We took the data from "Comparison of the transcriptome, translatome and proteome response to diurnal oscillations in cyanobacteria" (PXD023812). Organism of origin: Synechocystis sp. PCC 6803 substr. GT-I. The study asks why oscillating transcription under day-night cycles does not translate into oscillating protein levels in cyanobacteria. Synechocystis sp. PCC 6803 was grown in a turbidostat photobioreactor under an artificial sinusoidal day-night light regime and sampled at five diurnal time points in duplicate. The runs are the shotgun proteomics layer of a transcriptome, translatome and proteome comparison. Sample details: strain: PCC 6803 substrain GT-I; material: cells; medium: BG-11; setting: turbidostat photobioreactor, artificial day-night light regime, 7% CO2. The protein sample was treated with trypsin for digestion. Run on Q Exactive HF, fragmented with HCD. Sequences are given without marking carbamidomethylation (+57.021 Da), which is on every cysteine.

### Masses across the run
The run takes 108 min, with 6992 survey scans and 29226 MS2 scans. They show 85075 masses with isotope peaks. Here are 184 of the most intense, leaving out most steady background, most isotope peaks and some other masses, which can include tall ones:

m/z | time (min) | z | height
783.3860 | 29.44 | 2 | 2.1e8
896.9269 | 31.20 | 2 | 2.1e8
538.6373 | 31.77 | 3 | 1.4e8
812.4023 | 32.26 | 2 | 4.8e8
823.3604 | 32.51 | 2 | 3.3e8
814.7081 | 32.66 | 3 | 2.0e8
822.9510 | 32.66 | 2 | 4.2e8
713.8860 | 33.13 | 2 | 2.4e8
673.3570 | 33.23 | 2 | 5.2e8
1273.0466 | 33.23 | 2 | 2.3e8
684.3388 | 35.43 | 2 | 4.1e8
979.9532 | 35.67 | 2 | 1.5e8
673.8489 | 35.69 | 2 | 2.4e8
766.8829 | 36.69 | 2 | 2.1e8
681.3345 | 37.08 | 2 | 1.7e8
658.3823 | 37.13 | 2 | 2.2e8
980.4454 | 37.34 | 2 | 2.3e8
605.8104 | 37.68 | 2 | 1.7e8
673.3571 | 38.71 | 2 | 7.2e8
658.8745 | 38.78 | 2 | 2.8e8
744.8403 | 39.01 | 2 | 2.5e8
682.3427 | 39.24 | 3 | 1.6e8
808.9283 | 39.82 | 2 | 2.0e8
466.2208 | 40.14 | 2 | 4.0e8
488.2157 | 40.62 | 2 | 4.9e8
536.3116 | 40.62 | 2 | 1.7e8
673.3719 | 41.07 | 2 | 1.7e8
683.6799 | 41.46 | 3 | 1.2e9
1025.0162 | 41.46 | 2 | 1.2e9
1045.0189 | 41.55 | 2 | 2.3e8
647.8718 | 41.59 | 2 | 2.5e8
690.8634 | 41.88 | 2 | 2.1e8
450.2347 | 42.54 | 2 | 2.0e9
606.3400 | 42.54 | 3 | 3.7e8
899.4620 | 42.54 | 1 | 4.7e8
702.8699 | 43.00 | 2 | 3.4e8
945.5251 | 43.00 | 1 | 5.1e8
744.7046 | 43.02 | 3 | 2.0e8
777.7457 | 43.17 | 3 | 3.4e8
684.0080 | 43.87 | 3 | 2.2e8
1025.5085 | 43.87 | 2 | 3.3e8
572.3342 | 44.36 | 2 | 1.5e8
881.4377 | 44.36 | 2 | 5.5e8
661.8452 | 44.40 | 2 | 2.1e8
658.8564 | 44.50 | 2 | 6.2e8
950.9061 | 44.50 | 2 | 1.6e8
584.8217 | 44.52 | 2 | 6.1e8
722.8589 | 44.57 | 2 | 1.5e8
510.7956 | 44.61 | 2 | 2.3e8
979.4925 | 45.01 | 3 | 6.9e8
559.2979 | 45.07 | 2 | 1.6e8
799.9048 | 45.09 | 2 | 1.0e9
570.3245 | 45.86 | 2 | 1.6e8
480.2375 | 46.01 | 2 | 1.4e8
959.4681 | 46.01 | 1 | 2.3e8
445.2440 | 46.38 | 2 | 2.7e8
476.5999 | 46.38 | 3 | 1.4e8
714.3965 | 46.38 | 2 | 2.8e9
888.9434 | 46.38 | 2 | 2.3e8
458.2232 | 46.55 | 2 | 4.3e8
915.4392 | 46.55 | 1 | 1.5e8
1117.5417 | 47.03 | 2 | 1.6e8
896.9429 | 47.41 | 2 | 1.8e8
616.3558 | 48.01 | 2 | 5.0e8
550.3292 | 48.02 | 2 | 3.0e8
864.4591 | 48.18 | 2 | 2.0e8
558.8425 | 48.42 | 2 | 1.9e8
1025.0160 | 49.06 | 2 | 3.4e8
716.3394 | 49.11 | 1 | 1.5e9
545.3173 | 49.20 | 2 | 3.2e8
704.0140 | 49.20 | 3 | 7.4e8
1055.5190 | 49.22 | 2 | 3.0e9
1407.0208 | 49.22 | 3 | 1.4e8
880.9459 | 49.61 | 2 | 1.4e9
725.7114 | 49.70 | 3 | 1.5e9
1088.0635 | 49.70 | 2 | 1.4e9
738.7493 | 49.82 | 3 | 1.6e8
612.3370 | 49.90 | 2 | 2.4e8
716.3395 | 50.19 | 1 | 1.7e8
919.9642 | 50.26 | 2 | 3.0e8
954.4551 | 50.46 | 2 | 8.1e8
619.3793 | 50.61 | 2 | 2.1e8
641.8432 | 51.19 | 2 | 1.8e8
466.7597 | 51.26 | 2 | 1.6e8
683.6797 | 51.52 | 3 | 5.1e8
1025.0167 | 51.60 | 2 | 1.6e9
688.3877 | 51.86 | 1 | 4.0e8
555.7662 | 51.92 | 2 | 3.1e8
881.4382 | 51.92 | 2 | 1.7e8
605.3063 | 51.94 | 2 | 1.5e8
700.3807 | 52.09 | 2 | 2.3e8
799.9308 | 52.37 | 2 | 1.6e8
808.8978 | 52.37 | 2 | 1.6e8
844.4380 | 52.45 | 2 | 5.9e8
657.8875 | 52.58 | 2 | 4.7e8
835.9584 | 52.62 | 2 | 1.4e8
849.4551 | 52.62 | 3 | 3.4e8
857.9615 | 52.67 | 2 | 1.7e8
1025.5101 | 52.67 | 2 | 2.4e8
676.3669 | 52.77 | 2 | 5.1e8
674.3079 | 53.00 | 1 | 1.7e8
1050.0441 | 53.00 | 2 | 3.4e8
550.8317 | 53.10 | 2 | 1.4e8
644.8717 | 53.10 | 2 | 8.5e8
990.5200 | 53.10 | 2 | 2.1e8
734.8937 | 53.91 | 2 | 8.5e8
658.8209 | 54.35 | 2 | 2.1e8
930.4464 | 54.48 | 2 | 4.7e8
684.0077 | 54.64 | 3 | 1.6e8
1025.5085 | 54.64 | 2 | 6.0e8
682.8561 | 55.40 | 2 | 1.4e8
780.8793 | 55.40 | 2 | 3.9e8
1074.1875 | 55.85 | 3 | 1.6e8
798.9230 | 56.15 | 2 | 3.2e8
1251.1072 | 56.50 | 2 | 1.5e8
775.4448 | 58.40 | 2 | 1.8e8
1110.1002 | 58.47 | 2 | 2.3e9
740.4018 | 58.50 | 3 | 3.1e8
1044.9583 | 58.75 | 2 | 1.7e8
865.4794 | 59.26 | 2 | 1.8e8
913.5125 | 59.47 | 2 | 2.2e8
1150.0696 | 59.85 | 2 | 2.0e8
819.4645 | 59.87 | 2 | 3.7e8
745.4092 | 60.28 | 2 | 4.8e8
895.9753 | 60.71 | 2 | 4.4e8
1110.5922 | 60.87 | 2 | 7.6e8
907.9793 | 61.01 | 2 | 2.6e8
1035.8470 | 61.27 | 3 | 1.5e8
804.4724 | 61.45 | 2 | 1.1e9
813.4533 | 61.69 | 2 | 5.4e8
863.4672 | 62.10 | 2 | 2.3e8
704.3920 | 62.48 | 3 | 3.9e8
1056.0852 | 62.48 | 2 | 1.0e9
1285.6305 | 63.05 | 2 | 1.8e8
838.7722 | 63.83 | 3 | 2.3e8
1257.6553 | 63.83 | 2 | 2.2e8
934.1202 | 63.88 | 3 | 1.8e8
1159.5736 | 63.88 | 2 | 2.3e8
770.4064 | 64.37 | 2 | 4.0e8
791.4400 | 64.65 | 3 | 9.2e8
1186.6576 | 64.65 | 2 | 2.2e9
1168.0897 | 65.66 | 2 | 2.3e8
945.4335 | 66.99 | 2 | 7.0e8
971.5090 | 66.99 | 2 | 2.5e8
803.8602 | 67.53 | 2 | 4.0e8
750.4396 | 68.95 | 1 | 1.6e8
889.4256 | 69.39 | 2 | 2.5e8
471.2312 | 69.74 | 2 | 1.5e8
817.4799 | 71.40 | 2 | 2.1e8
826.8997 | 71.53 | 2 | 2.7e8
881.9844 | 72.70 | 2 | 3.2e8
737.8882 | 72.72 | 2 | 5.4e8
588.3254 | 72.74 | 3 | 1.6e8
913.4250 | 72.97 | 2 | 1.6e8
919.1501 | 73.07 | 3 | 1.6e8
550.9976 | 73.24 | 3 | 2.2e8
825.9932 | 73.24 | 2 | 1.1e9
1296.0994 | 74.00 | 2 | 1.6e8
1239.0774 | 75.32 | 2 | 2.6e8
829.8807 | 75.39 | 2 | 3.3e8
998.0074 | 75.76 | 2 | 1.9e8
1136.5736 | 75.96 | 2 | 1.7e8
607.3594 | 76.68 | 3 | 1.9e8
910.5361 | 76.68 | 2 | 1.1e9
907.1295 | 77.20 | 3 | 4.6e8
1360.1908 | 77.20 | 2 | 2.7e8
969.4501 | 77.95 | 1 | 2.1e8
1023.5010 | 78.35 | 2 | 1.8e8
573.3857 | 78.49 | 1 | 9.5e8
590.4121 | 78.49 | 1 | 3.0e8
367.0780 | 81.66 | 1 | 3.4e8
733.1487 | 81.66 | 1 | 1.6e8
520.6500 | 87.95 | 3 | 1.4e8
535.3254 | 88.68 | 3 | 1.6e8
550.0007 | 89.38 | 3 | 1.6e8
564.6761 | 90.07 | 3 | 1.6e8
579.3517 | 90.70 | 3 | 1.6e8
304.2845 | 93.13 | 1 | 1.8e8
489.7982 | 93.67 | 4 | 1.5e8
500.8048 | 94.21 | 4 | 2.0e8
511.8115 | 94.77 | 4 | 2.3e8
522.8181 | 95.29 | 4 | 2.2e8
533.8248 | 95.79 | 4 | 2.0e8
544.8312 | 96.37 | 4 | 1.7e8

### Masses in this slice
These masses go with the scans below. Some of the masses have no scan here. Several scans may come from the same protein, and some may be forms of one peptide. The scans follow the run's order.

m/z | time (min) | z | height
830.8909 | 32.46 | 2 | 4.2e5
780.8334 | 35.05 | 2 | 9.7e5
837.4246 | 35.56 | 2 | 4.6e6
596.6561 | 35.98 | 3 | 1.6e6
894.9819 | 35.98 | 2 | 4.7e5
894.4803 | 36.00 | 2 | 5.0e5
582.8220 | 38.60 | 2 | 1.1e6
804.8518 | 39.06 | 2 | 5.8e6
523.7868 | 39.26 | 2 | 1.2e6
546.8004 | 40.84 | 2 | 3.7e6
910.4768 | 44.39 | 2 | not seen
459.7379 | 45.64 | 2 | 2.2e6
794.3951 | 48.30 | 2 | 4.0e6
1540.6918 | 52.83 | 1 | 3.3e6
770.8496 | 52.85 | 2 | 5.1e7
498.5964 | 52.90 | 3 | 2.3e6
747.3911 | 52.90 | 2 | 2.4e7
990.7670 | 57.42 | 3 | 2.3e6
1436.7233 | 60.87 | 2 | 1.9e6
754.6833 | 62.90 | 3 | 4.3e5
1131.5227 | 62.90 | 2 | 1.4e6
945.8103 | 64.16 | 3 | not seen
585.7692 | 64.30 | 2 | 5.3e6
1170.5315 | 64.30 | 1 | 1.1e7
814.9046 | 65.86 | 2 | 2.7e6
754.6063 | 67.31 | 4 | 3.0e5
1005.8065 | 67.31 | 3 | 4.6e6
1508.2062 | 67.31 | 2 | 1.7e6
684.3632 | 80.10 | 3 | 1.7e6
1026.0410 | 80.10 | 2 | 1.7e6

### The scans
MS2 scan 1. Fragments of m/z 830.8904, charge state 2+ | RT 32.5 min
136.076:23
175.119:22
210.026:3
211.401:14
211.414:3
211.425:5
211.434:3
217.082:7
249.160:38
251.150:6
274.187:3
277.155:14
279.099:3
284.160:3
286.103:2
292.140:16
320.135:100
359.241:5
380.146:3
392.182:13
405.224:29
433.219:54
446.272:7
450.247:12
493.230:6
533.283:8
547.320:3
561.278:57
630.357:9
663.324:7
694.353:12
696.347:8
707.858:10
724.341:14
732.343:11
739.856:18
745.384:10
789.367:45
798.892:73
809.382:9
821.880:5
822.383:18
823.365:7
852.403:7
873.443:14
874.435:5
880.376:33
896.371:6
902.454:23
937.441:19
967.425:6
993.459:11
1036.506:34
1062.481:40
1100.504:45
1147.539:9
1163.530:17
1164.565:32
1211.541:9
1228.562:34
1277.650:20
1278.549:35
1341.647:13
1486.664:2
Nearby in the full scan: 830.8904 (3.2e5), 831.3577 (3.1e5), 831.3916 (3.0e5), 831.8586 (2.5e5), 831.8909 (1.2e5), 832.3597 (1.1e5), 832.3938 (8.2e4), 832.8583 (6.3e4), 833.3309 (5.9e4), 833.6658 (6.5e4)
Assigned peaks: {"y1": 175.119, "y3": 359.241, "y4": 446.272, "y5": 547.320, "y6": 694.353, "y7": 809.382, "y8": 937.441, "y9": 1100.504, "y10": 1228.562, "y11": 1341.647, "y12 2+": 739.856, "b3": 320.135, "b4": 433.219, "b5": 561.278, "b6": 724.341, "b7": 852.403, "b8": 967.425, "b13": 1486.664, "y6-CH4SO": 630.357, "y7-CH4SO": 745.384, "y8-CH4SO": 873.443, "y9-CH4SO": 1036.506, "y10-CH4SO": 1164.565, "y10-NH3": 1211.541, "y11-CH4SO": 1277.650, "y12-CH4SO 2+": 707.858, "a3": 292.140, "a4": 405.224, "a5": 533.283, "a6": 696.347, "precursor-CH4SO 2+": 798.892, "precursor-H2O 2+": 821.880, "precursor-NH3 2+": 822.383, "int. HL": 251.150, "int. AHLQ": 450.247, "immonium Y": 136.076}
Match: [-17.0265]-QAHLQYQDM[+15.9949]TSAIR
Match confidence: 0.99
Close rivals: none in contention

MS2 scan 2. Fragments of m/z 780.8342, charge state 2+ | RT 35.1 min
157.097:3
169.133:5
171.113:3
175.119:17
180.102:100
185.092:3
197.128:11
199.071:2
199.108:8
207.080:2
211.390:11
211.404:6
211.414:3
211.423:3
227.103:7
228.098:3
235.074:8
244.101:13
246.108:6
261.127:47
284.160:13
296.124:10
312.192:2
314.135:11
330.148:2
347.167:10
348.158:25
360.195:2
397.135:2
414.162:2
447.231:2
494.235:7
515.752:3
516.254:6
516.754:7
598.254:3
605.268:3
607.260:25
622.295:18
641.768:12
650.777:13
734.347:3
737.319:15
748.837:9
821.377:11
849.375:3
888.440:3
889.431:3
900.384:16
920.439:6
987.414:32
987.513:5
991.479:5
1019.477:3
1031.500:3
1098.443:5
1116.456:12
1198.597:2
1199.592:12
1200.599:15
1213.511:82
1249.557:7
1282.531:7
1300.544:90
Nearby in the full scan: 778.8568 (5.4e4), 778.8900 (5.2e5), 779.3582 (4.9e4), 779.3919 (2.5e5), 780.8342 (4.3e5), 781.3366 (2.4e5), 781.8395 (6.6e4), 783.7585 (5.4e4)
Assigned peaks: {"y1": 175.119, "y3": 347.167, "y4": 494.235, "y5": 622.295, "y6": 737.319, "y7": 900.384, "y8": 987.414, "y9": 1116.456, "y10": 1213.511, "y10 2+": 607.260, "y11": 1300.544, "y11 2+": 650.777, "b2": 261.127, "b3": 348.158, "y5-NH3": 605.268, "y9-H2O": 1098.443, "y10-H2O 2+": 598.254, "y11-H2O": 1282.531, "y11-H2O 2+": 641.768, "b2-CH4SO": 197.128, "b3-CH4SO": 284.160, "b3-H2O": 330.148, "precursor-CH4SO 2+": 748.837, "int. SP-CO": 157.097, "int. SP": 185.092, "int. PE-CO": 199.108, "int. M[+15.9949]S-CO": 207.080, "int. PE": 227.103, "int. M[+15.9949]S": 235.074, "int. SPE-H2O": 296.124, "int. SPE": 314.135}
Match: LM[+15.9949]SPESYDQFGDR
Match confidence: 0.99
Close rivals: none in contention

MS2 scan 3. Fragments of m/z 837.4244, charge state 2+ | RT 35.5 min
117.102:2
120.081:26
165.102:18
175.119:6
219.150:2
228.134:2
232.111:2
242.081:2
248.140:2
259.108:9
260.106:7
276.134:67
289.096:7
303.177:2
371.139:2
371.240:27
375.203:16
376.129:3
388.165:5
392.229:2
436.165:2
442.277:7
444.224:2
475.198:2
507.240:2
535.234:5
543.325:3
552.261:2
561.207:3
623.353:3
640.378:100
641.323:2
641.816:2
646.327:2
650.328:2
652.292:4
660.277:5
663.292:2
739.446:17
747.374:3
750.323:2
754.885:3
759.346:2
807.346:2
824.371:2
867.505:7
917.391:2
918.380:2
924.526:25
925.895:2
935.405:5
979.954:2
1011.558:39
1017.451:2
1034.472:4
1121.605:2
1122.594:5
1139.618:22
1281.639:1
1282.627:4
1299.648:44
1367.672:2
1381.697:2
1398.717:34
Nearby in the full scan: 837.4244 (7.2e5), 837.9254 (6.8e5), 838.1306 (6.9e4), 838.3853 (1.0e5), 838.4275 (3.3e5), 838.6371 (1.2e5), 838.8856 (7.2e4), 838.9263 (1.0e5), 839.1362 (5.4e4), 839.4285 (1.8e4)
Assigned peaks: {"y1": 175.119, "y3": 371.240, "y4": 442.277, "y5": 543.325, "y6": 640.378, "y7": 739.446, "y8": 867.505, "y9": 924.526, "y10": 1011.558, "y11": 1139.618, "y12": 1299.648, "y12 2+": 650.328, "y13": 1398.717, "b2": 276.134, "b3": 375.203, "b4": 535.234, "b5": 663.292, "b6": 750.323, "b7": 807.346, "b8": 935.405, "b9": 1034.472, "y6-NH3": 623.353, "y11-H2O": 1121.605, "y11-NH3": 1122.594, "y12-H2O": 1281.639, "y12-NH3": 1282.627, "y12-H2O 2+": 641.323, "y12-NH3 2+": 641.816, "y13-NH3": 1381.697, "y14-H2O 2+": 754.885, "b2-NH3": 259.108, "b8-H2O": 917.391, "b8-NH3": 918.380, "b9-NH3": 1017.451, "a2": 248.140, "a4": 507.240, "int. QV": 228.134, "int. VC-CO": 232.111, "int. VC": 260.106, "int. CQ": 289.096, "int. CQS": 376.129, "int. QVC": 388.165, "int. VCQS": 475.198, "immonium F": 120.081}
Match: FQVCQSGQVPTAPVR
Match confidence: 0.99
Close rivals: none in contention

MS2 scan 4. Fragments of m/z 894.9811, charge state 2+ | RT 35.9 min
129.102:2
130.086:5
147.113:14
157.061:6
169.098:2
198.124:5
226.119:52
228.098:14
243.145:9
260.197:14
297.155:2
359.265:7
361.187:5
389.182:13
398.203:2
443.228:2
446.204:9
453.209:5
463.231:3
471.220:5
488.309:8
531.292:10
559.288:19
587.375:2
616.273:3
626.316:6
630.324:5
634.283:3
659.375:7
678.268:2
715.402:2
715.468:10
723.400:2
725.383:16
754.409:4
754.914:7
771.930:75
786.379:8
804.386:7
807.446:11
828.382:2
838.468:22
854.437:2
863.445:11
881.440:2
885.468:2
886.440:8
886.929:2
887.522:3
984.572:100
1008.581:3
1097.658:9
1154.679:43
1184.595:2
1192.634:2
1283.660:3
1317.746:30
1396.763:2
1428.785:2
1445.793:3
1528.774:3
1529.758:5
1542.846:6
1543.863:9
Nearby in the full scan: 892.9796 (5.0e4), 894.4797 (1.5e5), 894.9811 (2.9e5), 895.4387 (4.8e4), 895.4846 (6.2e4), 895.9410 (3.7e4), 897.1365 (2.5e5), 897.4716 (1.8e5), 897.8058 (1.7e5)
Assigned peaks: {"y1": 147.113, "y2": 260.197, "y3": 359.265, "y4": 488.309, "y5": 587.375, "y6": 715.468, "y8": 887.522, "y9": 984.572, "y10": 1097.658, "y11": 1154.679, "y12": 1317.746, "y12 2+": 659.375, "y13": 1445.793, "y13 2+": 723.400, "y14": 1542.846, "y14 2+": 771.930, "y15 2+": 807.446, "b5": 471.220, "b6": 634.283, "b8": 804.386, "b15": 1528.774, "y1-H2O": 129.102, "y1-NH3": 130.086, "y13-NH3": 1428.785, "b2-H2O": 157.061, "b3-H2O": 228.098, "b5-H2O": 453.209, "b6-H2O": 616.273, "b8-H2O": 786.379, "a5": 443.228, "precursor-H2O 2+": 885.468, "int. AP": 169.098, "int. PQ-CO": 198.124, "int. PQ": 226.119, "int. APQ": 297.155, "int. PQY": 389.182, "int. PGDK": 398.203, "int. PQYG": 446.204, "int. PQYGL": 559.288, "int. PGDKVE": 626.316, "y14 M+1": 1543.863}
Match: SSAPQYGLPGDKVEVIK with an M+1 precursor
Match confidence: 0.99
Close rivals: none in contention

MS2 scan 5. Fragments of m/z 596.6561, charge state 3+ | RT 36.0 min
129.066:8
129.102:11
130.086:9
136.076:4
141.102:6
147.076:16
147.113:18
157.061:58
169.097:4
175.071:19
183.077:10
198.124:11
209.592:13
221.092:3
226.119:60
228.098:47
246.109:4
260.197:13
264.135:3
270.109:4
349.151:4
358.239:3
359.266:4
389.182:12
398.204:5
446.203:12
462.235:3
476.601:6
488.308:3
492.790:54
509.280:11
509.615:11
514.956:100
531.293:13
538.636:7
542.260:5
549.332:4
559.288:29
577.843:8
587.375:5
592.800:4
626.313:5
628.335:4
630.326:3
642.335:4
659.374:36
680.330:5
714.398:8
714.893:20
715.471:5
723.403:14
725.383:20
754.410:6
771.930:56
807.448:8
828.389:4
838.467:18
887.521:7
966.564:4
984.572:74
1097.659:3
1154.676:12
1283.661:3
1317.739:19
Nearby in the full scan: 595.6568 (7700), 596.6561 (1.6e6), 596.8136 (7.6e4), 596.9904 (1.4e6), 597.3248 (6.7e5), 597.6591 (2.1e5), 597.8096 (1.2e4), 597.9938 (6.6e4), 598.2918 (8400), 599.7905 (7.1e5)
Assigned peaks: {"y1": 147.113, "y2": 260.197, "y3": 359.266, "y4": 488.308, "y5": 587.375, "y6": 715.471, "y6 2+": 358.239, "y8": 887.521, "y9": 984.572, "y9 2+": 492.790, "y10": 1097.659, "y10 2+": 549.332, "y11": 1154.676, "y11 2+": 577.843, "y12": 1317.739, "y12 2+": 659.374, "y13 2+": 723.403, "y14 2+": 771.930, "y14 3+": 514.956, "y15 2+": 807.448, "y15 3+": 538.636, "b2": 175.071, "b3": 246.109, "y1-H2O": 129.102, "y1-NH3": 130.086, "y9-H2O": 966.564, "y13-H2O 2+": 714.398, "y13-NH3 2+": 714.893, "b2-H2O": 157.061, "b3-H2O": 228.098, "a2": 147.076, "int. AP-CO": 141.102, "int. AP": 169.097, "int. PQ-CO": 198.124, "int. YG": 221.092, "int. PQ": 226.119, "int. PGD": 270.109, "int. QYG": 349.151, "int. PQY": 389.182, "int. PGDK": 398.204, "int. PQYG": 446.203, "int. QYGL": 462.235, "int. PQYGL": 559.288, "int. PGDKVE": 626.313, "immonium Y": 136.076}
Match: SSAPQYGLPGDKVEVIK
Match confidence: 0.99
Close rivals: none in contention

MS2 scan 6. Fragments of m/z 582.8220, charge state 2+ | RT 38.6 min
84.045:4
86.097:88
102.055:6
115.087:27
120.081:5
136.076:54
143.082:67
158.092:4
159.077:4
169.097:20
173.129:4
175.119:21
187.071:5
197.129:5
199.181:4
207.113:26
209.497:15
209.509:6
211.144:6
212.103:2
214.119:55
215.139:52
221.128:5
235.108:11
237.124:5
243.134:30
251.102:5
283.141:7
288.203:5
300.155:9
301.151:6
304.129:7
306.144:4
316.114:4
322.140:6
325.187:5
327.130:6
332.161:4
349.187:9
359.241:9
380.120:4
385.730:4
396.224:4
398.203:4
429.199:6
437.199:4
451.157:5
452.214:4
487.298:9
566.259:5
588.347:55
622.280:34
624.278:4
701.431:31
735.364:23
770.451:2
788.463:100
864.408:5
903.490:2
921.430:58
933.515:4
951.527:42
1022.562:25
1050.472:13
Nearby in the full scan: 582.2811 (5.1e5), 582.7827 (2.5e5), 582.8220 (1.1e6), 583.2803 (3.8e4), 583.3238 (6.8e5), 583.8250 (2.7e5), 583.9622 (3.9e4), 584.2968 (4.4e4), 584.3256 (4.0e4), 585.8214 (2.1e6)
Assigned peaks: {"y1": 175.119, "y2": 288.203, "y3": 359.241, "y4": 487.298, "y5": 588.347, "y6": 701.431, "y7": 788.463, "y8": 951.527, "y9": 1022.562, "b2": 143.082, "b3": 214.119, "y1-NH3": 158.092, "y7-H2O": 770.451, "y7-H2O 2+": 385.730, "y8-H2O": 933.515, "a2": 115.087, "int. IT-H2O": 197.129, "int. AY-CO": 207.113, "int. IT": 215.139, "int. AY": 235.108, "int. YS": 251.102, "int. TQA-H2O": 283.141, "int. TQA": 301.151, "int. AYS-H2O": 304.129, "int. AAY": 306.144, "int. AYS": 322.140, "immonium Q-NH3": 84.045, "immonium L/I": 86.097, "immonium Y": 136.076}
Match: AAAYSITQALR
Match confidence: 0.99
Close rivals: none in contention
Likely interfering peptide: LEGELGQMMR, charge 2, m/z 582.28; its peaks: b2 243.134, b3 300.155, b4 429.199, y3 437.199, y5 622.280, y6 735.364, y7 864.408, y8 921.430, y9 1050.472

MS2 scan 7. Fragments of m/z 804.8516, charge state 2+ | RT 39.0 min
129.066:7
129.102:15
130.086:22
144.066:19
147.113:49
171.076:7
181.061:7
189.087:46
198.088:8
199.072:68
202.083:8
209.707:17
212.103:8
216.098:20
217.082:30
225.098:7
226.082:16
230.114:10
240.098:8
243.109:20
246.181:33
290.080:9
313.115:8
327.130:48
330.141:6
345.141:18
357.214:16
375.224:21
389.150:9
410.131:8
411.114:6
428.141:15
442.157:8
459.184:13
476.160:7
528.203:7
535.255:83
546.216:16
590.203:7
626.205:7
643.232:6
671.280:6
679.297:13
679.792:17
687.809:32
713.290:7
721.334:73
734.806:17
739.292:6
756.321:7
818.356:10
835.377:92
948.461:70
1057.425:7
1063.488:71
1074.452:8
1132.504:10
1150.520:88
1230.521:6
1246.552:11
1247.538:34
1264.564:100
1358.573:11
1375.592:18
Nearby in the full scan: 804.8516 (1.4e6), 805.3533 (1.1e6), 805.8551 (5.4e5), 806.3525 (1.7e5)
Assigned peaks: {"y1": 147.113, "y2": 246.181, "y3": 375.224, "y4": 535.255, "y5": 721.334, "y6": 835.377, "y7": 948.461, "y8": 1063.488, "y9": 1150.520, "y10": 1264.564, "b2": 217.082, "b3": 345.141, "b4": 459.184, "b5": 546.216, "b9": 1074.452, "y1-H2O": 129.102, "y1-NH3": 130.086, "y3-H2O": 357.214, "y6-NH3": 818.356, "y9-H2O": 1132.504, "y10-H2O": 1246.552, "y10-NH3": 1247.538, "y11-NH3": 1375.592, "y11-H2O 2+": 687.809, "b2-H2O": 199.072, "b3-H2O": 327.130, "b4-NH3": 442.157, "b5-H2O": 528.203, "b6-H2O": 643.232, "b7-H2O": 756.321, "b9-NH3": 1057.425, "a2": 189.087, "int. NS": 202.083, "int. TQ-H2O": 212.103, "int. TQ": 230.114, "int. QN": 243.109, "int. CE": 290.080, "int. QNS": 330.141, "int. CEV": 389.150, "int. WCE": 476.160, "int. NWCE": 590.203}
Match: DTQNSDLNWCEVK
Match confidence: 0.99
Close rivals: none in contention

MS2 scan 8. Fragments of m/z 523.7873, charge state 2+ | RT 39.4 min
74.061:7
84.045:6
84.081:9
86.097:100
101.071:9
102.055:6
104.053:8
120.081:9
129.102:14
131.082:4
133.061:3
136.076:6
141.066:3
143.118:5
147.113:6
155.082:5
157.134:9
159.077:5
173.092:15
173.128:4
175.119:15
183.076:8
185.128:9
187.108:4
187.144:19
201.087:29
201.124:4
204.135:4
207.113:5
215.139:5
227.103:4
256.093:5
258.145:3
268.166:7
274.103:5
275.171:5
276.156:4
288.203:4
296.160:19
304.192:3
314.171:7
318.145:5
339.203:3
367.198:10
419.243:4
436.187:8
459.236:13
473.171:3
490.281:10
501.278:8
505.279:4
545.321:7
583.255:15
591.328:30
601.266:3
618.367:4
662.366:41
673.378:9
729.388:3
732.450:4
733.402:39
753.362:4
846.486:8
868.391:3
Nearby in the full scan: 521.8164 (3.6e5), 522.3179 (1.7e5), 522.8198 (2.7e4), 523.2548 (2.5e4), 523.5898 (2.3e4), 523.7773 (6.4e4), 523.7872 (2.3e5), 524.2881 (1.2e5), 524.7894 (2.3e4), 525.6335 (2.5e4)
Assigned peaks: {"y1": 175.119, "y2": 288.203, "y3": 419.243, "y4": 490.281, "y5": 591.328, "y6": 662.366, "y7": 733.402, "y8": 846.486, "b2": 201.087, "b3": 314.171, "b2-H2O": 183.076, "b3-H2O": 296.160, "a1": 102.055, "a2": 173.092, "int. AL-CO": 157.134, "int. AL": 185.128, "immonium T": 74.061, "immonium E-H2O": 84.045, "immonium L/I": 86.097, "immonium M": 104.053}
Match: EALAATAMLR
Match confidence: 0.99
Close rivals: none in contention

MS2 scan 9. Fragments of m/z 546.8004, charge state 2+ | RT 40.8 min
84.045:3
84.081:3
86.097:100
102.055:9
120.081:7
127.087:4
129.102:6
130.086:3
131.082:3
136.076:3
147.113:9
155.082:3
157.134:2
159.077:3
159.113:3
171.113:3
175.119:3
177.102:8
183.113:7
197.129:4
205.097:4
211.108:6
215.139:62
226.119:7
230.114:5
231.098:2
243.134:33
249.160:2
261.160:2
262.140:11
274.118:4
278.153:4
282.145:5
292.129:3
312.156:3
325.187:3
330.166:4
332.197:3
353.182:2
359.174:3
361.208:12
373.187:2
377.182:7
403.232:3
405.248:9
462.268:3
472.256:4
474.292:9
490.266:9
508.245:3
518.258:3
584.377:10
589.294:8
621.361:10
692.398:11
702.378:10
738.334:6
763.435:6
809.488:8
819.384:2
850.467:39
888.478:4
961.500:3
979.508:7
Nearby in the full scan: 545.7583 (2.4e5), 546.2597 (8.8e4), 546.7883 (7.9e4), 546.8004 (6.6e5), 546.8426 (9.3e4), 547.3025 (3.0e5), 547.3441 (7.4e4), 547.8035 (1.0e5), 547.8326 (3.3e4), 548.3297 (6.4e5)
Assigned peaks: {"y1": 147.113, "y2": 262.140, "y3": 361.208, "y4": 474.292, "y5": 621.361, "y6": 692.398, "y7": 763.435, "y8": 850.467, "y9": 979.508, "b2": 243.134, "b3": 330.166, "y1-H2O": 129.102, "y1-NH3": 130.086, "y9-H2O": 961.500, "b3-H2O": 312.156, "a2": 215.139, "int. SA-CO": 131.082, "int. SA": 159.077, "int. SAA": 230.114, "int. FL": 261.160, "int. AFL": 332.197, "int. SAAF": 377.182, "immonium E-H2O": 84.045, "immonium K-NH3": 84.081, "immonium L/I": 86.097, "immonium E": 102.055, "immonium F": 120.081}
Match: LESAAFLVDK
Match confidence: 0.99
Close rivals: none in contention
Likely interfering peptide: GFSVIADEVR, charge 2, m/z 546.79; its peaks: y1 175.119, b2 205.097, b3 292.129, y3 403.232, y4 518.258, y5 589.294, y6 702.378, b8 819.384, y8 888.478

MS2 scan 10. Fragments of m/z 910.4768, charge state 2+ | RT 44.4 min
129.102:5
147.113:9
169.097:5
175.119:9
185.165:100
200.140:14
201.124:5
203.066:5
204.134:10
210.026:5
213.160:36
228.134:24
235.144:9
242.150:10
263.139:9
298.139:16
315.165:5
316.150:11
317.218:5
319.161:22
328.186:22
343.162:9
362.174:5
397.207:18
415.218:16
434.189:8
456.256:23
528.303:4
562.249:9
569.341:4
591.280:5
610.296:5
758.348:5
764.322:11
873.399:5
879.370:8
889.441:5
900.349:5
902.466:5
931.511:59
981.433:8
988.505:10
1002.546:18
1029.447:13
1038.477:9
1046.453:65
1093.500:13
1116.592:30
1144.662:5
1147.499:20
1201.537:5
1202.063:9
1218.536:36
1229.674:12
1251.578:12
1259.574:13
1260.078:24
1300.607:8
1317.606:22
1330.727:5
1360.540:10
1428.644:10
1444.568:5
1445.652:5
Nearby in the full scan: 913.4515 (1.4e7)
Assigned peaks: {"y1": 175.119, "y4": 456.256, "y5": 569.341, "y9": 931.511, "y10": 1002.546, "y11": 1116.592, "y12": 1229.674, "y13": 1330.727, "b2": 228.134, "b3": 343.162, "b5": 591.280, "b8": 889.441, "a2": 200.140, "a3": 315.165}
Match: NLDFTLNAPAGHLPSPR
Match confidence: 0.99
Close rivals: none in contention

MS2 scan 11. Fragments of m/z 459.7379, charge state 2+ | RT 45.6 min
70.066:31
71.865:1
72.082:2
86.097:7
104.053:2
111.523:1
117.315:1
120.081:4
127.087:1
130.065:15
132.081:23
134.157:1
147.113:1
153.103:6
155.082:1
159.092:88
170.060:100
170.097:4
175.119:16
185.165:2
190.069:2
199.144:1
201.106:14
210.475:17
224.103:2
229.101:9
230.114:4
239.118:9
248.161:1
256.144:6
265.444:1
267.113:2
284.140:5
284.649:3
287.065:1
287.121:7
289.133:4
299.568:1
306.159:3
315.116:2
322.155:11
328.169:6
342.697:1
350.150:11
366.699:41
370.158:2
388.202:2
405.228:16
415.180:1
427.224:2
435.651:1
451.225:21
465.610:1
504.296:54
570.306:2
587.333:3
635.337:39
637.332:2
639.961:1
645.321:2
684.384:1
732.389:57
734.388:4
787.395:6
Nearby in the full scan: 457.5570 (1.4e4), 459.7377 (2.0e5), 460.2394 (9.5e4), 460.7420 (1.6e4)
Assigned peaks: {"y1": 175.119, "y2": 306.159, "y3": 405.228, "y4": 504.296, "y5": 635.337, "y6": 732.389, "y6 2+": 366.699, "b2": 284.140, "b3": 415.180, "y2-NH3": 289.133, "y3-NH3": 388.202, "a2": 256.144, "precursor-NH3 2+": 451.225, "int. VV": 199.144, "int. PM-CO": 201.106, "int. PM": 229.101, "int. PMV": 328.169, "immonium P": 70.066, "immonium V": 72.082, "immonium M": 104.053, "immonium W": 159.092}
Match: WPMVVMR
Match confidence: 0.99
Close rivals: none in contention

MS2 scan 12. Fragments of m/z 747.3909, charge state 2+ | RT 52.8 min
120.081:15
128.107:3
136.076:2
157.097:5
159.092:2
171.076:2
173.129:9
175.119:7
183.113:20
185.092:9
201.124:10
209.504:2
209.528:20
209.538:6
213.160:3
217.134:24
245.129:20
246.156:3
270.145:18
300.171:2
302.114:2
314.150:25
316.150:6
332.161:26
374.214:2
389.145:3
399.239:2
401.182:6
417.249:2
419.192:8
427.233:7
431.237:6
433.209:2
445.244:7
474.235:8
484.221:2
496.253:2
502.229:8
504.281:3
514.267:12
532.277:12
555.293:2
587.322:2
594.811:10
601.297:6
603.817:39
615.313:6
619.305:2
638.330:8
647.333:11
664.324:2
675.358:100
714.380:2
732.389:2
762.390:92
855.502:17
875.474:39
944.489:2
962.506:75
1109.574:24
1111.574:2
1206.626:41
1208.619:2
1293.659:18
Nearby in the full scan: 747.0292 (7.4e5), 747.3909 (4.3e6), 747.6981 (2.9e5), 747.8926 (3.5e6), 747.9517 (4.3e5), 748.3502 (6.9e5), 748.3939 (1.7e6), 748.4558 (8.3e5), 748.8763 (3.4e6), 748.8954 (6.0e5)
Assigned peaks: {"y1": 175.119, "y2": 246.156, "y3": 374.214, "y4": 431.237, "y6": 675.358, "y7": 762.390, "y8": 875.474, "y9": 962.506, "y10": 1109.574, "y10 2+": 555.293, "y11": 1206.626, "y11 2+": 603.817, "y12": 1293.659, "y12 2+": 647.333, "b2": 201.124, "b5": 532.277, "b6": 619.305, "b7": 732.389, "y9-H2O": 944.489, "y11-H2O 2+": 594.811, "y12-H2O 2+": 638.330, "b2-H2O": 183.113, "b3-H2O": 270.145, "b5-H2O": 514.267, "b6-H2O": 601.297, "b7-H2O": 714.380, "a2": 173.129, "a5": 504.281, "int. SP-CO": 157.097, "int. SP": 185.092, "int. PF-CO": 217.134, "int. PF": 245.129, "int. SPF-H2O": 314.150, "int. SPF": 332.161, "int. SPFS": 419.192, "int. TSPF": 433.209, "int. PFSL": 445.244, "immonium F": 120.081}
Match: VTSPFSLSPFGQAR
Match confidence: 0.99
Close rivals: none in contention

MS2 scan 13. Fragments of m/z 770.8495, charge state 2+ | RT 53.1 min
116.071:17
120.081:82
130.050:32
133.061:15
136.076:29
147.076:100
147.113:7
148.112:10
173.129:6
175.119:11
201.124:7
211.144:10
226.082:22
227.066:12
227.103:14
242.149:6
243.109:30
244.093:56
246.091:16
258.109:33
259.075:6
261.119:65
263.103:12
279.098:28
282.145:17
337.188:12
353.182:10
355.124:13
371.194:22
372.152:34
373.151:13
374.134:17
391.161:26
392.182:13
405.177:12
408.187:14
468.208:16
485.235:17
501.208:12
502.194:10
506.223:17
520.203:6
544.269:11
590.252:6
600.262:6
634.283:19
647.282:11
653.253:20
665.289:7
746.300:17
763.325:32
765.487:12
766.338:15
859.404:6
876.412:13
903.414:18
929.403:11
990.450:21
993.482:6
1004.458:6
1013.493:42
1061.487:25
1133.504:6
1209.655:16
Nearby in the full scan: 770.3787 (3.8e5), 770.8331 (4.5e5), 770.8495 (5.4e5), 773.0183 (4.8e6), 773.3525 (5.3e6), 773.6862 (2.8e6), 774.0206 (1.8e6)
Assigned peaks: {"y1": 147.076, "y2": 261.119, "y3": 408.187, "y5": 665.289, "b2": 279.098, "b3": 392.182, "b4": 506.223, "b5": 634.283, "b6": 763.325, "b7": 876.412, "b8": 1004.458, "b9": 1133.504, "y1-NH3": 130.050, "y2-H2O": 243.109, "y2-NH3": 244.093, "y3-NH3": 391.161, "y4-NH3": 520.203, "y5-H2O": 647.282, "b6-NH3": 746.300, "int. IQ": 242.149, "int. QE": 258.109, "int. QEI-H2O": 353.182, "int. QEI": 371.194, "int. NQE": 372.152, "int. QEF": 405.177, "int. INQE": 485.235, "immonium F": 120.081, "immonium Y": 136.076}
Match: YDINQEIQEFNQ
Match confidence: 0.99
Close rivals: none in contention

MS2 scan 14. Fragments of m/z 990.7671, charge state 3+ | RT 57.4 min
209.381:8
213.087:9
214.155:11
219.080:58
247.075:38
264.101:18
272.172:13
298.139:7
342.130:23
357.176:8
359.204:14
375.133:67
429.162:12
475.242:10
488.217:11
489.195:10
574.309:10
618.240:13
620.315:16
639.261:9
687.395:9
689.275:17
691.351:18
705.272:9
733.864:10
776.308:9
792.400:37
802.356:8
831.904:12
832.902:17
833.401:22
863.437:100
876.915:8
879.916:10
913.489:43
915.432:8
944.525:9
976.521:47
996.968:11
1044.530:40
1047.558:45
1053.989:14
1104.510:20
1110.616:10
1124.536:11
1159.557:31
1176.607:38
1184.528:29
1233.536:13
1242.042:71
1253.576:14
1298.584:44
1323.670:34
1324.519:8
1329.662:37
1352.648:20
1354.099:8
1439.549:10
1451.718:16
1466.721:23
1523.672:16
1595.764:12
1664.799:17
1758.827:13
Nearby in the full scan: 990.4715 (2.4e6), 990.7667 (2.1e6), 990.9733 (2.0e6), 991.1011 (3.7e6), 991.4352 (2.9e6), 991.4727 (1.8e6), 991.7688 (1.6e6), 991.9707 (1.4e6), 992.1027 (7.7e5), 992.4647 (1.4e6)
Assigned peaks: {"y3": 475.242, "y4": 574.309, "y5": 687.395, "y7": 913.489, "y8": 1044.530, "y9": 1159.557, "y11": 1329.662, "y12": 1466.721, "y12 2+": 733.864, "y13": 1595.764, "y14": 1758.827, "y14 2+": 879.916, "y15 2+": 915.432, "y16 2+": 996.968, "y17 2+": 1053.989, "y18 2+": 1104.510, "y19 2+": 1184.528, "y20 2+": 1242.042, "y21 2+": 1298.584, "b2": 247.075, "b3": 375.133, "b4": 488.217, "y20-NH3 2+": 1233.536, "y22-NH3 2+": 1354.099, "a2": 219.080, "int. QID": 357.176}
Match: DMQIDCTNYAYEHGIDMPEIVNWR
Match confidence: 0.99
Close rivals: none in contention
Likely interfering peptide: EVSPDEFEAIATANFSPR, charge 2, m/z 990.47; its peaks: y2 272.172, y3 359.204, y5 620.315, y6 691.351, y7 792.400, y8 863.437, y9 976.521, y10 1047.558, y11 1176.607, y12 1323.670, y15 1664.799

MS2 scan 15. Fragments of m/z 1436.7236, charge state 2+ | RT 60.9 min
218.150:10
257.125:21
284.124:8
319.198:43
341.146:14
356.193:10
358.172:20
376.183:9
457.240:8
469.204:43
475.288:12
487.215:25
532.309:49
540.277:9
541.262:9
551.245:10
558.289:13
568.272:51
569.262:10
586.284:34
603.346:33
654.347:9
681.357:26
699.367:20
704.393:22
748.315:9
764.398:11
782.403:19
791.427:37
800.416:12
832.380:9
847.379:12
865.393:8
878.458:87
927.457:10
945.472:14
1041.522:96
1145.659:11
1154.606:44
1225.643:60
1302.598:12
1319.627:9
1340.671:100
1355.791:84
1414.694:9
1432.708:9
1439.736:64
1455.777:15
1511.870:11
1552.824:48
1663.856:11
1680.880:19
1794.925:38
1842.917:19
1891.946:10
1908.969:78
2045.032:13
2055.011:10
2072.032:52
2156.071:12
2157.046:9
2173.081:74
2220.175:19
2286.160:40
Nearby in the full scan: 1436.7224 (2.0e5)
Assigned peaks: {"y2": 218.150, "y3": 319.198, "y5": 475.288, "y6": 532.309, "y7": 603.346, "y8": 704.393, "y9": 791.427, "y10": 878.458, "y11": 1041.522, "y12": 1154.606, "y13": 1225.643, "y14": 1340.671, "y15": 1439.736, "y16": 1552.824, "y17": 1680.880, "y18": 1794.925, "y19": 1908.969, "y20": 2072.032, "y21": 2173.081, "y22": 2286.160, "b5": 487.215, "b6": 586.284, "b7": 699.367, "b8": 800.416, "b12": 1319.627, "b13": 1432.708, "y17-NH3": 1663.856, "y19-NH3": 1891.946, "y20-NH3": 2055.011, "y21-NH3": 2156.071, "b3-H2O": 284.124, "b4-H2O": 341.146, "b5-H2O": 469.204, "b6-H2O": 568.272, "b6-NH3": 569.262, "b7-H2O": 681.357, "b8-H2O": 782.403, "b9-H2O": 945.472, "b12-NH3": 1302.598, "b13-H2O": 1414.694, "a6": 558.289, "int. AGQ": 257.125, "int. NQL": 356.193, "int. TAGQ": 358.172}
Match: ETAGQVLTYNNQLVDALYSSTAGGVTAK with an M+1 precursor
Match confidence: 0.99
Close rivals: none in contention

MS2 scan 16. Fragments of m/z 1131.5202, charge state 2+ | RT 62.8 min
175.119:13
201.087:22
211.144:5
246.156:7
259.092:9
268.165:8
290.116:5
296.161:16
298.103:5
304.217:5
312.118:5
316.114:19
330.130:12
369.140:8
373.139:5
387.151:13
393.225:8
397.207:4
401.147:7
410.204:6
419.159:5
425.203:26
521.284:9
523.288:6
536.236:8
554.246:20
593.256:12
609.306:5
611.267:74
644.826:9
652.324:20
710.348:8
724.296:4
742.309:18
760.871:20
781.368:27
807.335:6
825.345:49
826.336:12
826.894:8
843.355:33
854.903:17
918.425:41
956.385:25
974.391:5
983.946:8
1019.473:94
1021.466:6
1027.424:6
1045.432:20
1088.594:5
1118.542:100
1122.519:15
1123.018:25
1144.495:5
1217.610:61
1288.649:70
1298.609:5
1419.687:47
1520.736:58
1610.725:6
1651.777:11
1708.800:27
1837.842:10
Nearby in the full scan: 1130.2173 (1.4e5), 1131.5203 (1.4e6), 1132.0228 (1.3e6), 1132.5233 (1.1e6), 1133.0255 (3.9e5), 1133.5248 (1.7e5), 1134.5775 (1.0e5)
Assigned peaks: {"y1": 175.119, "y2": 246.156, "y3": 393.225, "y4": 521.284, "y5": 652.324, "y6": 781.368, "y7": 918.425, "y8": 1019.473, "y9": 1118.542, "y10": 1217.610, "y10 2+": 609.306, "y11": 1288.649, "y11 2+": 644.826, "y12": 1419.687, "y12 2+": 710.348, "y13": 1520.736, "y13 2+": 760.871, "y14": 1651.777, "y15": 1708.800, "y15 2+": 854.903, "y16": 1837.842, "y17 2+": 983.946, "b3": 296.161, "b4": 425.203, "b5": 554.246, "b6": 611.267, "b7": 742.309, "b8": 843.355, "b9": 974.391, "b10": 1045.432, "b11": 1144.495, "b15": 1610.725, "b5-H2O": 536.236, "b6-H2O": 593.256, "b7-H2O": 724.296, "b8-H2O": 825.345, "b8-NH3": 826.336, "b9-H2O": 956.385, "b10-H2O": 1027.424, "a3": 268.165, "a4": 397.207, "precursor-H2O 2+": 1122.519, "precursor-NH3 2+": 1123.018, "int. AE": 201.087, "int. EE": 259.092, "int. GMT": 290.116, "int. EEG-H2O": 298.103, "int. AEE-H2O": 312.118, "int. EEG": 316.114, "int. AEE": 330.130, "int. AEEG": 387.151, "int. EGMT": 419.159}
Match: [-17.0265]-QLAEEGMTMAVVTHEMQFAR
Match confidence: 0.99
Close rivals: none in contention

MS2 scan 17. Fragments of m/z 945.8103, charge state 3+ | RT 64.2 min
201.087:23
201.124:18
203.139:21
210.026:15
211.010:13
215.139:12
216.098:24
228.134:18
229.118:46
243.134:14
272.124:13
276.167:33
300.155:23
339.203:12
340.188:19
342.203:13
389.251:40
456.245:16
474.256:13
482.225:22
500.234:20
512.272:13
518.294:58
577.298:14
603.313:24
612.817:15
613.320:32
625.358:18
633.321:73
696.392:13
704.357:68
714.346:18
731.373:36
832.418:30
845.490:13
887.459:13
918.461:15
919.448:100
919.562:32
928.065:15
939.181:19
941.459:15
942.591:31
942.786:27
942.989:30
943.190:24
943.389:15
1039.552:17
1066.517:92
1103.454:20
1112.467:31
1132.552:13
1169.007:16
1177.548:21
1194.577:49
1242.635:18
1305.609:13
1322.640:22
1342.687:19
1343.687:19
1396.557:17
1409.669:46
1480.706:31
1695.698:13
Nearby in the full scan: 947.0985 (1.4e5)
Assigned peaks: {"y2": 276.167, "y3": 389.251, "y4": 518.294, "y5": 633.321, "y6": 704.357, "y7": 832.418, "y8": 919.448, "y9": 1066.517, "y10": 1194.577, "y11": 1322.640, "y12": 1409.669, "y13": 1480.706, "b2": 229.118, "b3": 342.203, "b4": 456.245, "b5": 603.313, "b6": 731.373, "b11": 1242.635, "y10-NH3": 1177.548, "y11-NH3": 1305.609, "b6-NH3": 714.346, "a2": 201.124, "int. IT": 215.139, "int. SQ": 216.098, "int. LN": 228.134, "int. EL": 243.134, "int. QPL": 339.203, "int. PLE": 340.188, "int. PLETA": 512.272, "int. PLETAL": 625.358}
Match: VELNFQPLETALASQQFSQAN[+0.9840]EITR
Match confidence: 0.99
Close rivals: none in contention

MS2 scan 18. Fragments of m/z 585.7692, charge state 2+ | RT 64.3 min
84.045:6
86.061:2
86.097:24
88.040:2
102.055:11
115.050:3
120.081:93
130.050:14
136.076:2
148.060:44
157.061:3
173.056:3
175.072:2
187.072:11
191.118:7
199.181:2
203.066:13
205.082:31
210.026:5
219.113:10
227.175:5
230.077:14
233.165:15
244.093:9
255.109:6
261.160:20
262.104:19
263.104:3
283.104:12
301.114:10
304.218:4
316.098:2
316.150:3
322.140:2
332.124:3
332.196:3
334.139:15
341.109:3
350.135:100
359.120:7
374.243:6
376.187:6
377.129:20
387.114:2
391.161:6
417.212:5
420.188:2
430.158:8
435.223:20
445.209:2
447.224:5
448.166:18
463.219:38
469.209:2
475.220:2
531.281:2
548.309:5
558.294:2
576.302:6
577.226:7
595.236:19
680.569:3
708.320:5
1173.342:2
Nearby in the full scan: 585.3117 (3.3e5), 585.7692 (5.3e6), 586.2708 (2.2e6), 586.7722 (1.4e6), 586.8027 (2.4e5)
Assigned peaks: {"y1": 148.060, "y2": 205.082, "y3": 262.104, "y4": 377.129, "y5": 448.166, "y6": 595.236, "y7": 708.320, "b2": 203.066, "b3": 350.135, "b4": 463.219, "b5": 576.302, "y1-H2O": 130.050, "y2-H2O": 187.072, "y3-H2O": 244.093, "y4-H2O": 359.120, "y5-H2O": 430.158, "y6-H2O": 577.226, "b3-H2O": 332.124, "b4-H2O": 445.209, "b5-H2O": 558.294, "a2": 175.072, "a3": 322.140, "a4": 435.223, "a5": 548.309, "int. GG": 115.050, "int. DG": 173.056, "int. FA-CO": 191.118, "int. II-CO": 199.181, "int. FA": 219.113, "int. II": 227.175, "int. DGG": 230.077, "int. FI-CO": 233.165, "int. FI": 261.160, "int. DF": 263.104, "int. ADGG": 301.114, "int. IFA": 332.196, "int. FAD": 334.139, "int. FII": 374.243, "int. DFI": 376.187, "int. FADG": 391.161, "int. IFAD": 447.224, "immonium E-H2O": 84.045, "immonium L/I": 86.097, "immonium D": 88.040, "immonium E": 102.055, "immonium F": 120.081}
Match: SDFIIFADGGE
Match confidence: 0.99
Close rivals: none in contention

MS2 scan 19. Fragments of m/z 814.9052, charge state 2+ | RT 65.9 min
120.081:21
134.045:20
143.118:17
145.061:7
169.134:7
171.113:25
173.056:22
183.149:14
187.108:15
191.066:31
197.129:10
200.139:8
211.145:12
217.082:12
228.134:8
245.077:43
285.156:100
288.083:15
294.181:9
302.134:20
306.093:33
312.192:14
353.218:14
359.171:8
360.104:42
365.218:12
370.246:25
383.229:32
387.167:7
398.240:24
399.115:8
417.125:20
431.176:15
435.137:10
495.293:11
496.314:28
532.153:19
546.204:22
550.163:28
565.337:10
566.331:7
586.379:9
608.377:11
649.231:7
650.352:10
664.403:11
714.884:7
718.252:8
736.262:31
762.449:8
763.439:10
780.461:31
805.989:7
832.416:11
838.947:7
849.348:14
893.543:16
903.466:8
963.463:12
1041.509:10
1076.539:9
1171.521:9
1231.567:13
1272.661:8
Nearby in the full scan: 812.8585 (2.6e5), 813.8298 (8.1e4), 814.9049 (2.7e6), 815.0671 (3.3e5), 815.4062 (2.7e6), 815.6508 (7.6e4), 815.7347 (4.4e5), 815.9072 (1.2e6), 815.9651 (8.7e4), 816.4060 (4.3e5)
Assigned peaks: {"y1": 134.045, "y2": 191.066, "y3": 306.093, "y4": 435.137, "y5": 550.163, "y6": 649.231, "y7": 736.262, "y8": 849.348, "y12": 1231.567, "b2": 171.113, "b3": 285.156, "b4": 398.240, "b5": 495.293, "b6": 608.377, "b8": 780.461, "b9": 893.543, "y2-H2O": 173.056, "y3-H2O": 288.083, "y4-H2O": 417.125, "y5-H2O": 532.153, "y7-H2O": 718.252, "b8-H2O": 762.449, "b8-NH3": 763.439, "a2": 143.118, "a4": 370.246, "int. LP-CO": 183.149, "int. SV": 187.108, "int. LN-CO": 200.139, "int. LP": 211.145, "int. DE-CO": 217.082, "int. LN": 228.134, "int. DE": 245.077, "int. PIT-H2O": 294.181, "int. SVD": 302.134, "int. PIT": 312.192, "int. DED": 360.104, "int. PITA": 383.229, "int. SVDE": 431.176, "int. PITAI": 496.314}
Match: GLNLPITAISVDEDGD
Match confidence: 0.99
Close rivals: none in contention

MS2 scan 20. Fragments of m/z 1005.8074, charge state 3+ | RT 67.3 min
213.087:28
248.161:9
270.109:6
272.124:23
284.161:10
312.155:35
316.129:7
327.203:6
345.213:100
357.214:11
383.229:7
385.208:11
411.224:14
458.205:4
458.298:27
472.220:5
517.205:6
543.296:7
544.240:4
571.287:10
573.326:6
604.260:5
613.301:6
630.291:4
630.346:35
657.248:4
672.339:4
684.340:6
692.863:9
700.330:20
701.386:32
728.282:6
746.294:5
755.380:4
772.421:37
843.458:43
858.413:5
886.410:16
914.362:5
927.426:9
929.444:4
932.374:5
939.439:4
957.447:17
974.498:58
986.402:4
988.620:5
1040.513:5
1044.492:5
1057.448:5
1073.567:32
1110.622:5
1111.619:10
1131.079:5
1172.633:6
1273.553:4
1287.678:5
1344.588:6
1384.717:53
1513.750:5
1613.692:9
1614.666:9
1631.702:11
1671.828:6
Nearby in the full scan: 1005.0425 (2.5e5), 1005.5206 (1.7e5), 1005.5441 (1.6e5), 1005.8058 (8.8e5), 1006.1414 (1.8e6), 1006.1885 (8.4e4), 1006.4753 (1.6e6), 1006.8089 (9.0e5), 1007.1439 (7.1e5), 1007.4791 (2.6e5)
Assigned peaks: {"y2": 248.161, "y3": 345.213, "y4": 458.298, "y5": 573.326, "y6": 630.346, "y7": 701.386, "y8": 772.421, "y9": 843.458, "y10": 974.498, "y11": 1073.567, "y12": 1172.633, "y14": 1384.717, "y14 2+": 692.863, "y15": 1513.750, "y17": 1671.828, "y19 2+": 929.444, "b3": 272.124, "b4": 385.208, "b5": 571.287, "b6": 700.330, "b7": 886.410, "b8": 957.447, "b11": 1273.553, "b12": 1344.588, "b15": 1631.702, "y3-H2O": 327.203, "b8-H2O": 939.439, "b15-H2O": 1613.692, "b15-NH3": 1614.666, "a4": 357.214, "a5": 543.296, "a6": 672.339, "a7": 858.413, "int. PD": 213.087, "int. PDV": 312.155, "int. WE": 316.129, "int. PDVV": 411.224, "int. DIWE": 544.240, "int. PDVVMA": 613.301}
Match: GVDIWEWASNDAGTEPDVVMAAAGDIPTK
Match confidence: 0.99
Close rivals: none in contention

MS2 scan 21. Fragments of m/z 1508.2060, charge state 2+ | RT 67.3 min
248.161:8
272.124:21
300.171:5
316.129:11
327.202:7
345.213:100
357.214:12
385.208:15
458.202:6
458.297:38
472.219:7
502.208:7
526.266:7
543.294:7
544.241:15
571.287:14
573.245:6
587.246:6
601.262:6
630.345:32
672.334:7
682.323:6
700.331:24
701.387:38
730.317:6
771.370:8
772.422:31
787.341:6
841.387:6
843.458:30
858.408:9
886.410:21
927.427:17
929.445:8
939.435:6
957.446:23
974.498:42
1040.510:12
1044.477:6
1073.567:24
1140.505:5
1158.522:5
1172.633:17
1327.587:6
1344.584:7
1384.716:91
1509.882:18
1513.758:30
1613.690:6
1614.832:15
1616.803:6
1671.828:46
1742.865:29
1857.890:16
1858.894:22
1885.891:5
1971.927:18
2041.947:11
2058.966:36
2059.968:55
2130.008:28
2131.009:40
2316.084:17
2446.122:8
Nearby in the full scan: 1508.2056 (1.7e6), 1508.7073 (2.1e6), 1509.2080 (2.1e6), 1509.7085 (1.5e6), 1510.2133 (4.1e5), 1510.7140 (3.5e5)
Same neutral mass as scan 20, at another charge and at about the same time. Recurring here: that scan's y9, y10, y11, y12, y14, y15, y17 and y19 2+.
Assigned peaks: {"y2": 248.161, "y3": 345.213, "y4": 458.297, "y6": 630.345, "y7": 701.387, "y8": 772.422, "y9": 843.458, "y10": 974.498, "y11": 1073.567, "y12": 1172.633, "y14": 1384.716, "y15": 1513.758, "y17": 1671.828, "y18": 1742.865, "y19": 1857.890, "y19 2+": 929.445, "y20": 1971.927, "y21": 2058.966, "y22": 2130.008, "y23": 2316.084, "b3": 272.124, "b4": 385.208, "b5": 571.287, "b6": 700.331, "b7": 886.410, "b8": 957.446, "b9": 1044.477, "b10": 1158.522, "b12": 1344.584, "y3-H2O": 327.202, "b6-H2O": 682.323, "b8-H2O": 939.435, "b10-H2O": 1140.505, "b15-H2O": 1613.690, "a4": 357.214, "a5": 543.294, "a6": 672.334, "int. IW": 300.171, "int. WE": 316.129, "int. WEW": 502.208, "int. DIWE": 544.241, "int. WEWA": 573.245, "y19 M+1": 1858.894, "y21 M+1": 2059.968, "y22 M+1": 2131.009}
Match: GVDIWEWASNDAGTEPDVVMAAAGDIPTK
Match confidence: 0.99
Close rivals: none in contention

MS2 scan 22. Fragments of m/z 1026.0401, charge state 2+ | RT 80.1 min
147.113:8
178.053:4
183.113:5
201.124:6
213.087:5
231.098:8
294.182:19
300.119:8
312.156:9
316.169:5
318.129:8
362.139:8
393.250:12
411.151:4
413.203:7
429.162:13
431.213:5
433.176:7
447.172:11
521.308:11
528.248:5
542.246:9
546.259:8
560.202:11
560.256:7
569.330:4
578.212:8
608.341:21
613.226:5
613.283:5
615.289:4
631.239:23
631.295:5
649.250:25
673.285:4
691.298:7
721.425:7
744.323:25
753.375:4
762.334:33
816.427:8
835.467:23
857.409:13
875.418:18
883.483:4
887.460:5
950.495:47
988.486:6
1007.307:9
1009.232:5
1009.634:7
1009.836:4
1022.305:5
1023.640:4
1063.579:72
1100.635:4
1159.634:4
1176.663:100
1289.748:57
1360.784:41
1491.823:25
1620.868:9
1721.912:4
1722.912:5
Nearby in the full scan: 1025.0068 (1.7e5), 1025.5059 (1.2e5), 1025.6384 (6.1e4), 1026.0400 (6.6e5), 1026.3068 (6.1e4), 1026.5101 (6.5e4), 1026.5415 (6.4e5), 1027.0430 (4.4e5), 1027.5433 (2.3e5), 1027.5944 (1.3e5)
Assigned peaks: {"y1": 147.113, "y2": 294.182, "y3": 393.250, "y4": 521.308, "y5": 608.341, "y6": 721.425, "y7": 835.467, "y8": 950.495, "y9": 1063.579, "y10": 1176.663, "y11": 1289.748, "y12": 1360.784, "y13": 1491.823, "y14": 1620.868, "y15": 1721.912, "b2": 201.124, "b4": 431.213, "b5": 560.256, "b6": 691.298, "b7": 762.334, "b8": 875.418, "y10-NH3": 1159.634, "b2-H2O": 183.113, "b3-H2O": 312.156, "b4-H2O": 413.203, "b5-H2O": 542.246, "b6-H2O": 673.285, "b7-H2O": 744.323, "b8-H2O": 857.409, "int. ET-H2O": 213.087, "int. ET": 231.098, "int. SET-H2O": 300.119, "int. MAI": 316.169, "int. SET": 318.129, "int. TEM": 362.139, "int. TEMA": 433.176, "int. SETE": 447.172, "y15 M+1": 1722.912}
Match: ISETEMAIILDNLSQVFK
Match confidence: 0.99
Close rivals: none in contention

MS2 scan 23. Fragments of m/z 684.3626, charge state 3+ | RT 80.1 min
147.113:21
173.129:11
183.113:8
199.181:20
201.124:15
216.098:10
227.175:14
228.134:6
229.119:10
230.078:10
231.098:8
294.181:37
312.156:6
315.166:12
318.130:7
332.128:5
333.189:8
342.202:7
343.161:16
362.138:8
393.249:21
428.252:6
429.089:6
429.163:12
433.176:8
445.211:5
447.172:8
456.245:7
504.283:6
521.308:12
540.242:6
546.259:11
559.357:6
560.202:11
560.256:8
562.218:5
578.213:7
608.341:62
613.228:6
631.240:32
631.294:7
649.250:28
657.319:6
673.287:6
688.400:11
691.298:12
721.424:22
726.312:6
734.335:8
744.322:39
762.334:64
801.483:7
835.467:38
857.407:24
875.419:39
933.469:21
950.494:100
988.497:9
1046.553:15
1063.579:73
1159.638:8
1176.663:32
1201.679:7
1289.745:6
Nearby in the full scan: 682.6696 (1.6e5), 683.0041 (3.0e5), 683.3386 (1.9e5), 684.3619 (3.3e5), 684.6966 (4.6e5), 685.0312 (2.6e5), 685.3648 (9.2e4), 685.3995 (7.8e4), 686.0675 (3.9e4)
The same neutral mass as scan 22, in a different charge state and at about the same time. Shared peaks include that scan's y4, y5, y6, y7, y8, y9, y10 and y11.
Assigned peaks: {"y1": 147.113, "y2": 294.181, "y3": 393.249, "y4": 521.308, "y5": 608.341, "y6": 721.424, "y7": 835.467, "y8": 950.494, "y9": 1063.579, "y10": 1176.663, "y11": 1289.745, "b2": 201.124, "b5": 560.256, "b6": 691.298, "b7": 762.334, "b8": 875.419, "b9": 988.497, "y4-NH3": 504.283, "y8-NH3": 933.469, "y9-NH3": 1046.553, "y10-NH3": 1159.638, "b2-H2O": 183.113, "b3-H2O": 312.156, "b6-H2O": 673.287, "b7-H2O": 744.322, "b8-H2O": 857.407, "a2": 173.129, "a7": 734.335, "int. II-CO": 199.181, "int. SQ": 216.098, "int. II": 227.175, "int. NL": 228.134, "int. LD": 229.119, "int. DN": 230.078, "int. ET": 231.098, "int. NLS": 315.166, "int. SET": 318.130, "int. EMA": 332.128, "int. ILD": 342.202, "int. LDN": 343.161, "int. TEM": 362.138, "int. LSQV": 428.252, "int. TEMA": 433.176, "int. EMAI": 445.211, "int. SETE": 447.172, "int. ILDN": 456.245}
Match: ISETEMAIILDNLSQVFK
Match confidence: 0.99
Close rivals: none in contention

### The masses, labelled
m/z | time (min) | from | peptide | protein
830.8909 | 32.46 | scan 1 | [-17.0265]-QAHLQYQDM[+15.9949]TSAIR | slr0453
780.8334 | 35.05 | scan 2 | LM[+15.9949]SPESYDQFGDR | Sll1380 protein (P74162)
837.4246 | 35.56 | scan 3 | FQVCQSGQVPTAPVR | Sll1380 protein (P74162)
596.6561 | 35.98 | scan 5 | SSAPQYGLPGDKVEVIK | Slr0333 protein (Q55541)
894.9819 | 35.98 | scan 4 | SSAPQYGLPGDKVEVIK with an M+1 precursor | Slr0333 protein (Q55541)
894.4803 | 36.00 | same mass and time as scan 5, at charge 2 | SSAPQYGLPGDKVEVIK | Slr0333 protein (Q55541)
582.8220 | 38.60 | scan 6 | AAAYSITQALR | Sll1308 protein (P73591)
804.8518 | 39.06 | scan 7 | DTQNSDLNWCEVK | Slr0333 protein (Q55541)
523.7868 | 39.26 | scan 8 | EALAATAMLR | slr0453
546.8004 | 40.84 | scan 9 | LESAAFLVDK | Sll1308 protein (P73591)
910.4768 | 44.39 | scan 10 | NLDFTLNAPAGHLPSPR | Sll1380 protein (P74162)
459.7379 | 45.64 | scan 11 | WPMVVMR | slr0453
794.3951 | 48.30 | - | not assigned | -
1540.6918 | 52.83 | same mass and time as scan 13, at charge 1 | YDINQEIQEFNQ | psbE
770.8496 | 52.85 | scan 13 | YDINQEIQEFNQ | psbE
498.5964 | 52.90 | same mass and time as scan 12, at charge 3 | VTSPFSLSPFGQAR | slr0453
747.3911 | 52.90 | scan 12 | VTSPFSLSPFGQAR | slr0453
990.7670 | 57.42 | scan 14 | DMQIDCTNYAYEHGIDMPEIVNWR | slr0453
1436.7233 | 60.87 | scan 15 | ETAGQVLTYNNQLVDALYSSTAGGVTAK with an M+1 precursor | lytB
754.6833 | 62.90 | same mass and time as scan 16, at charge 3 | [-17.0265]-QLAEEGMTMAVVTHEMQFAR | ABC transporter (P73721)
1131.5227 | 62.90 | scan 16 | [-17.0265]-QLAEEGMTMAVVTHEMQFAR | ABC transporter (P73721)
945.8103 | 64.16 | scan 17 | VELNFQPLETALASQQFSQAN[+0.9840]EITR | Sll1380 protein (P74162)
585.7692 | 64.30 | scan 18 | SDFIIFADGGE | Slr0333 protein (Q55541)
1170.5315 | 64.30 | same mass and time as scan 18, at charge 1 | SDFIIFADGGE | Slr0333 protein (Q55541)
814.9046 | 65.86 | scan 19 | GLNLPITAISVDEDGD | livG
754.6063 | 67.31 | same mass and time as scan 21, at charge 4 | GVDIWEWASNDAGTEPDVVMAAAGDIPTK | slr0453
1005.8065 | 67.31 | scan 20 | GVDIWEWASNDAGTEPDVVMAAAGDIPTK | slr0453
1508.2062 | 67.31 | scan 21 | GVDIWEWASNDAGTEPDVVMAAAGDIPTK | slr0453
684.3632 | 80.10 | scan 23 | ISETEMAIILDNLSQVFK | livG
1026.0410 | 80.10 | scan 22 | ISETEMAIILDNLSQVFK | livG

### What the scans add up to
- Scans 1, 8, 11, 12, 14, 20 and 21: 6 peptides of Probable phosphoketolase (slr0453, P74690). These scans cover residues 2-15, 294-300, 603-616, 621-659 and 779-802 of its 805 residues.
- Scans 2, 3, 10 and 17: 4 peptides of Sll1380 protein (sll1380, P74162). These scans cover residues 46-70, 132-144, 159-175 and 194-208 of its 214 residues.
- Scans 4, 5, 7 and 18: 3 peptides of Slr0333 protein (slr0333, Q55541). These scans cover residues 50-66, 72-84 and 96-106 of its 106 residues.
- Scans 6 and 9: 2 peptides of Sll1308 protein (sll1308, P73591). These scans cover residues 44-53 and 158-168 of its 248 residues.
- Scans 19, 22 and 23: 2 peptides of High-affinity branched-chain amino acid transport ATP-binding protein (livG, Q55614). These scans cover residues 270-287 and 358-373 of its 373 residues.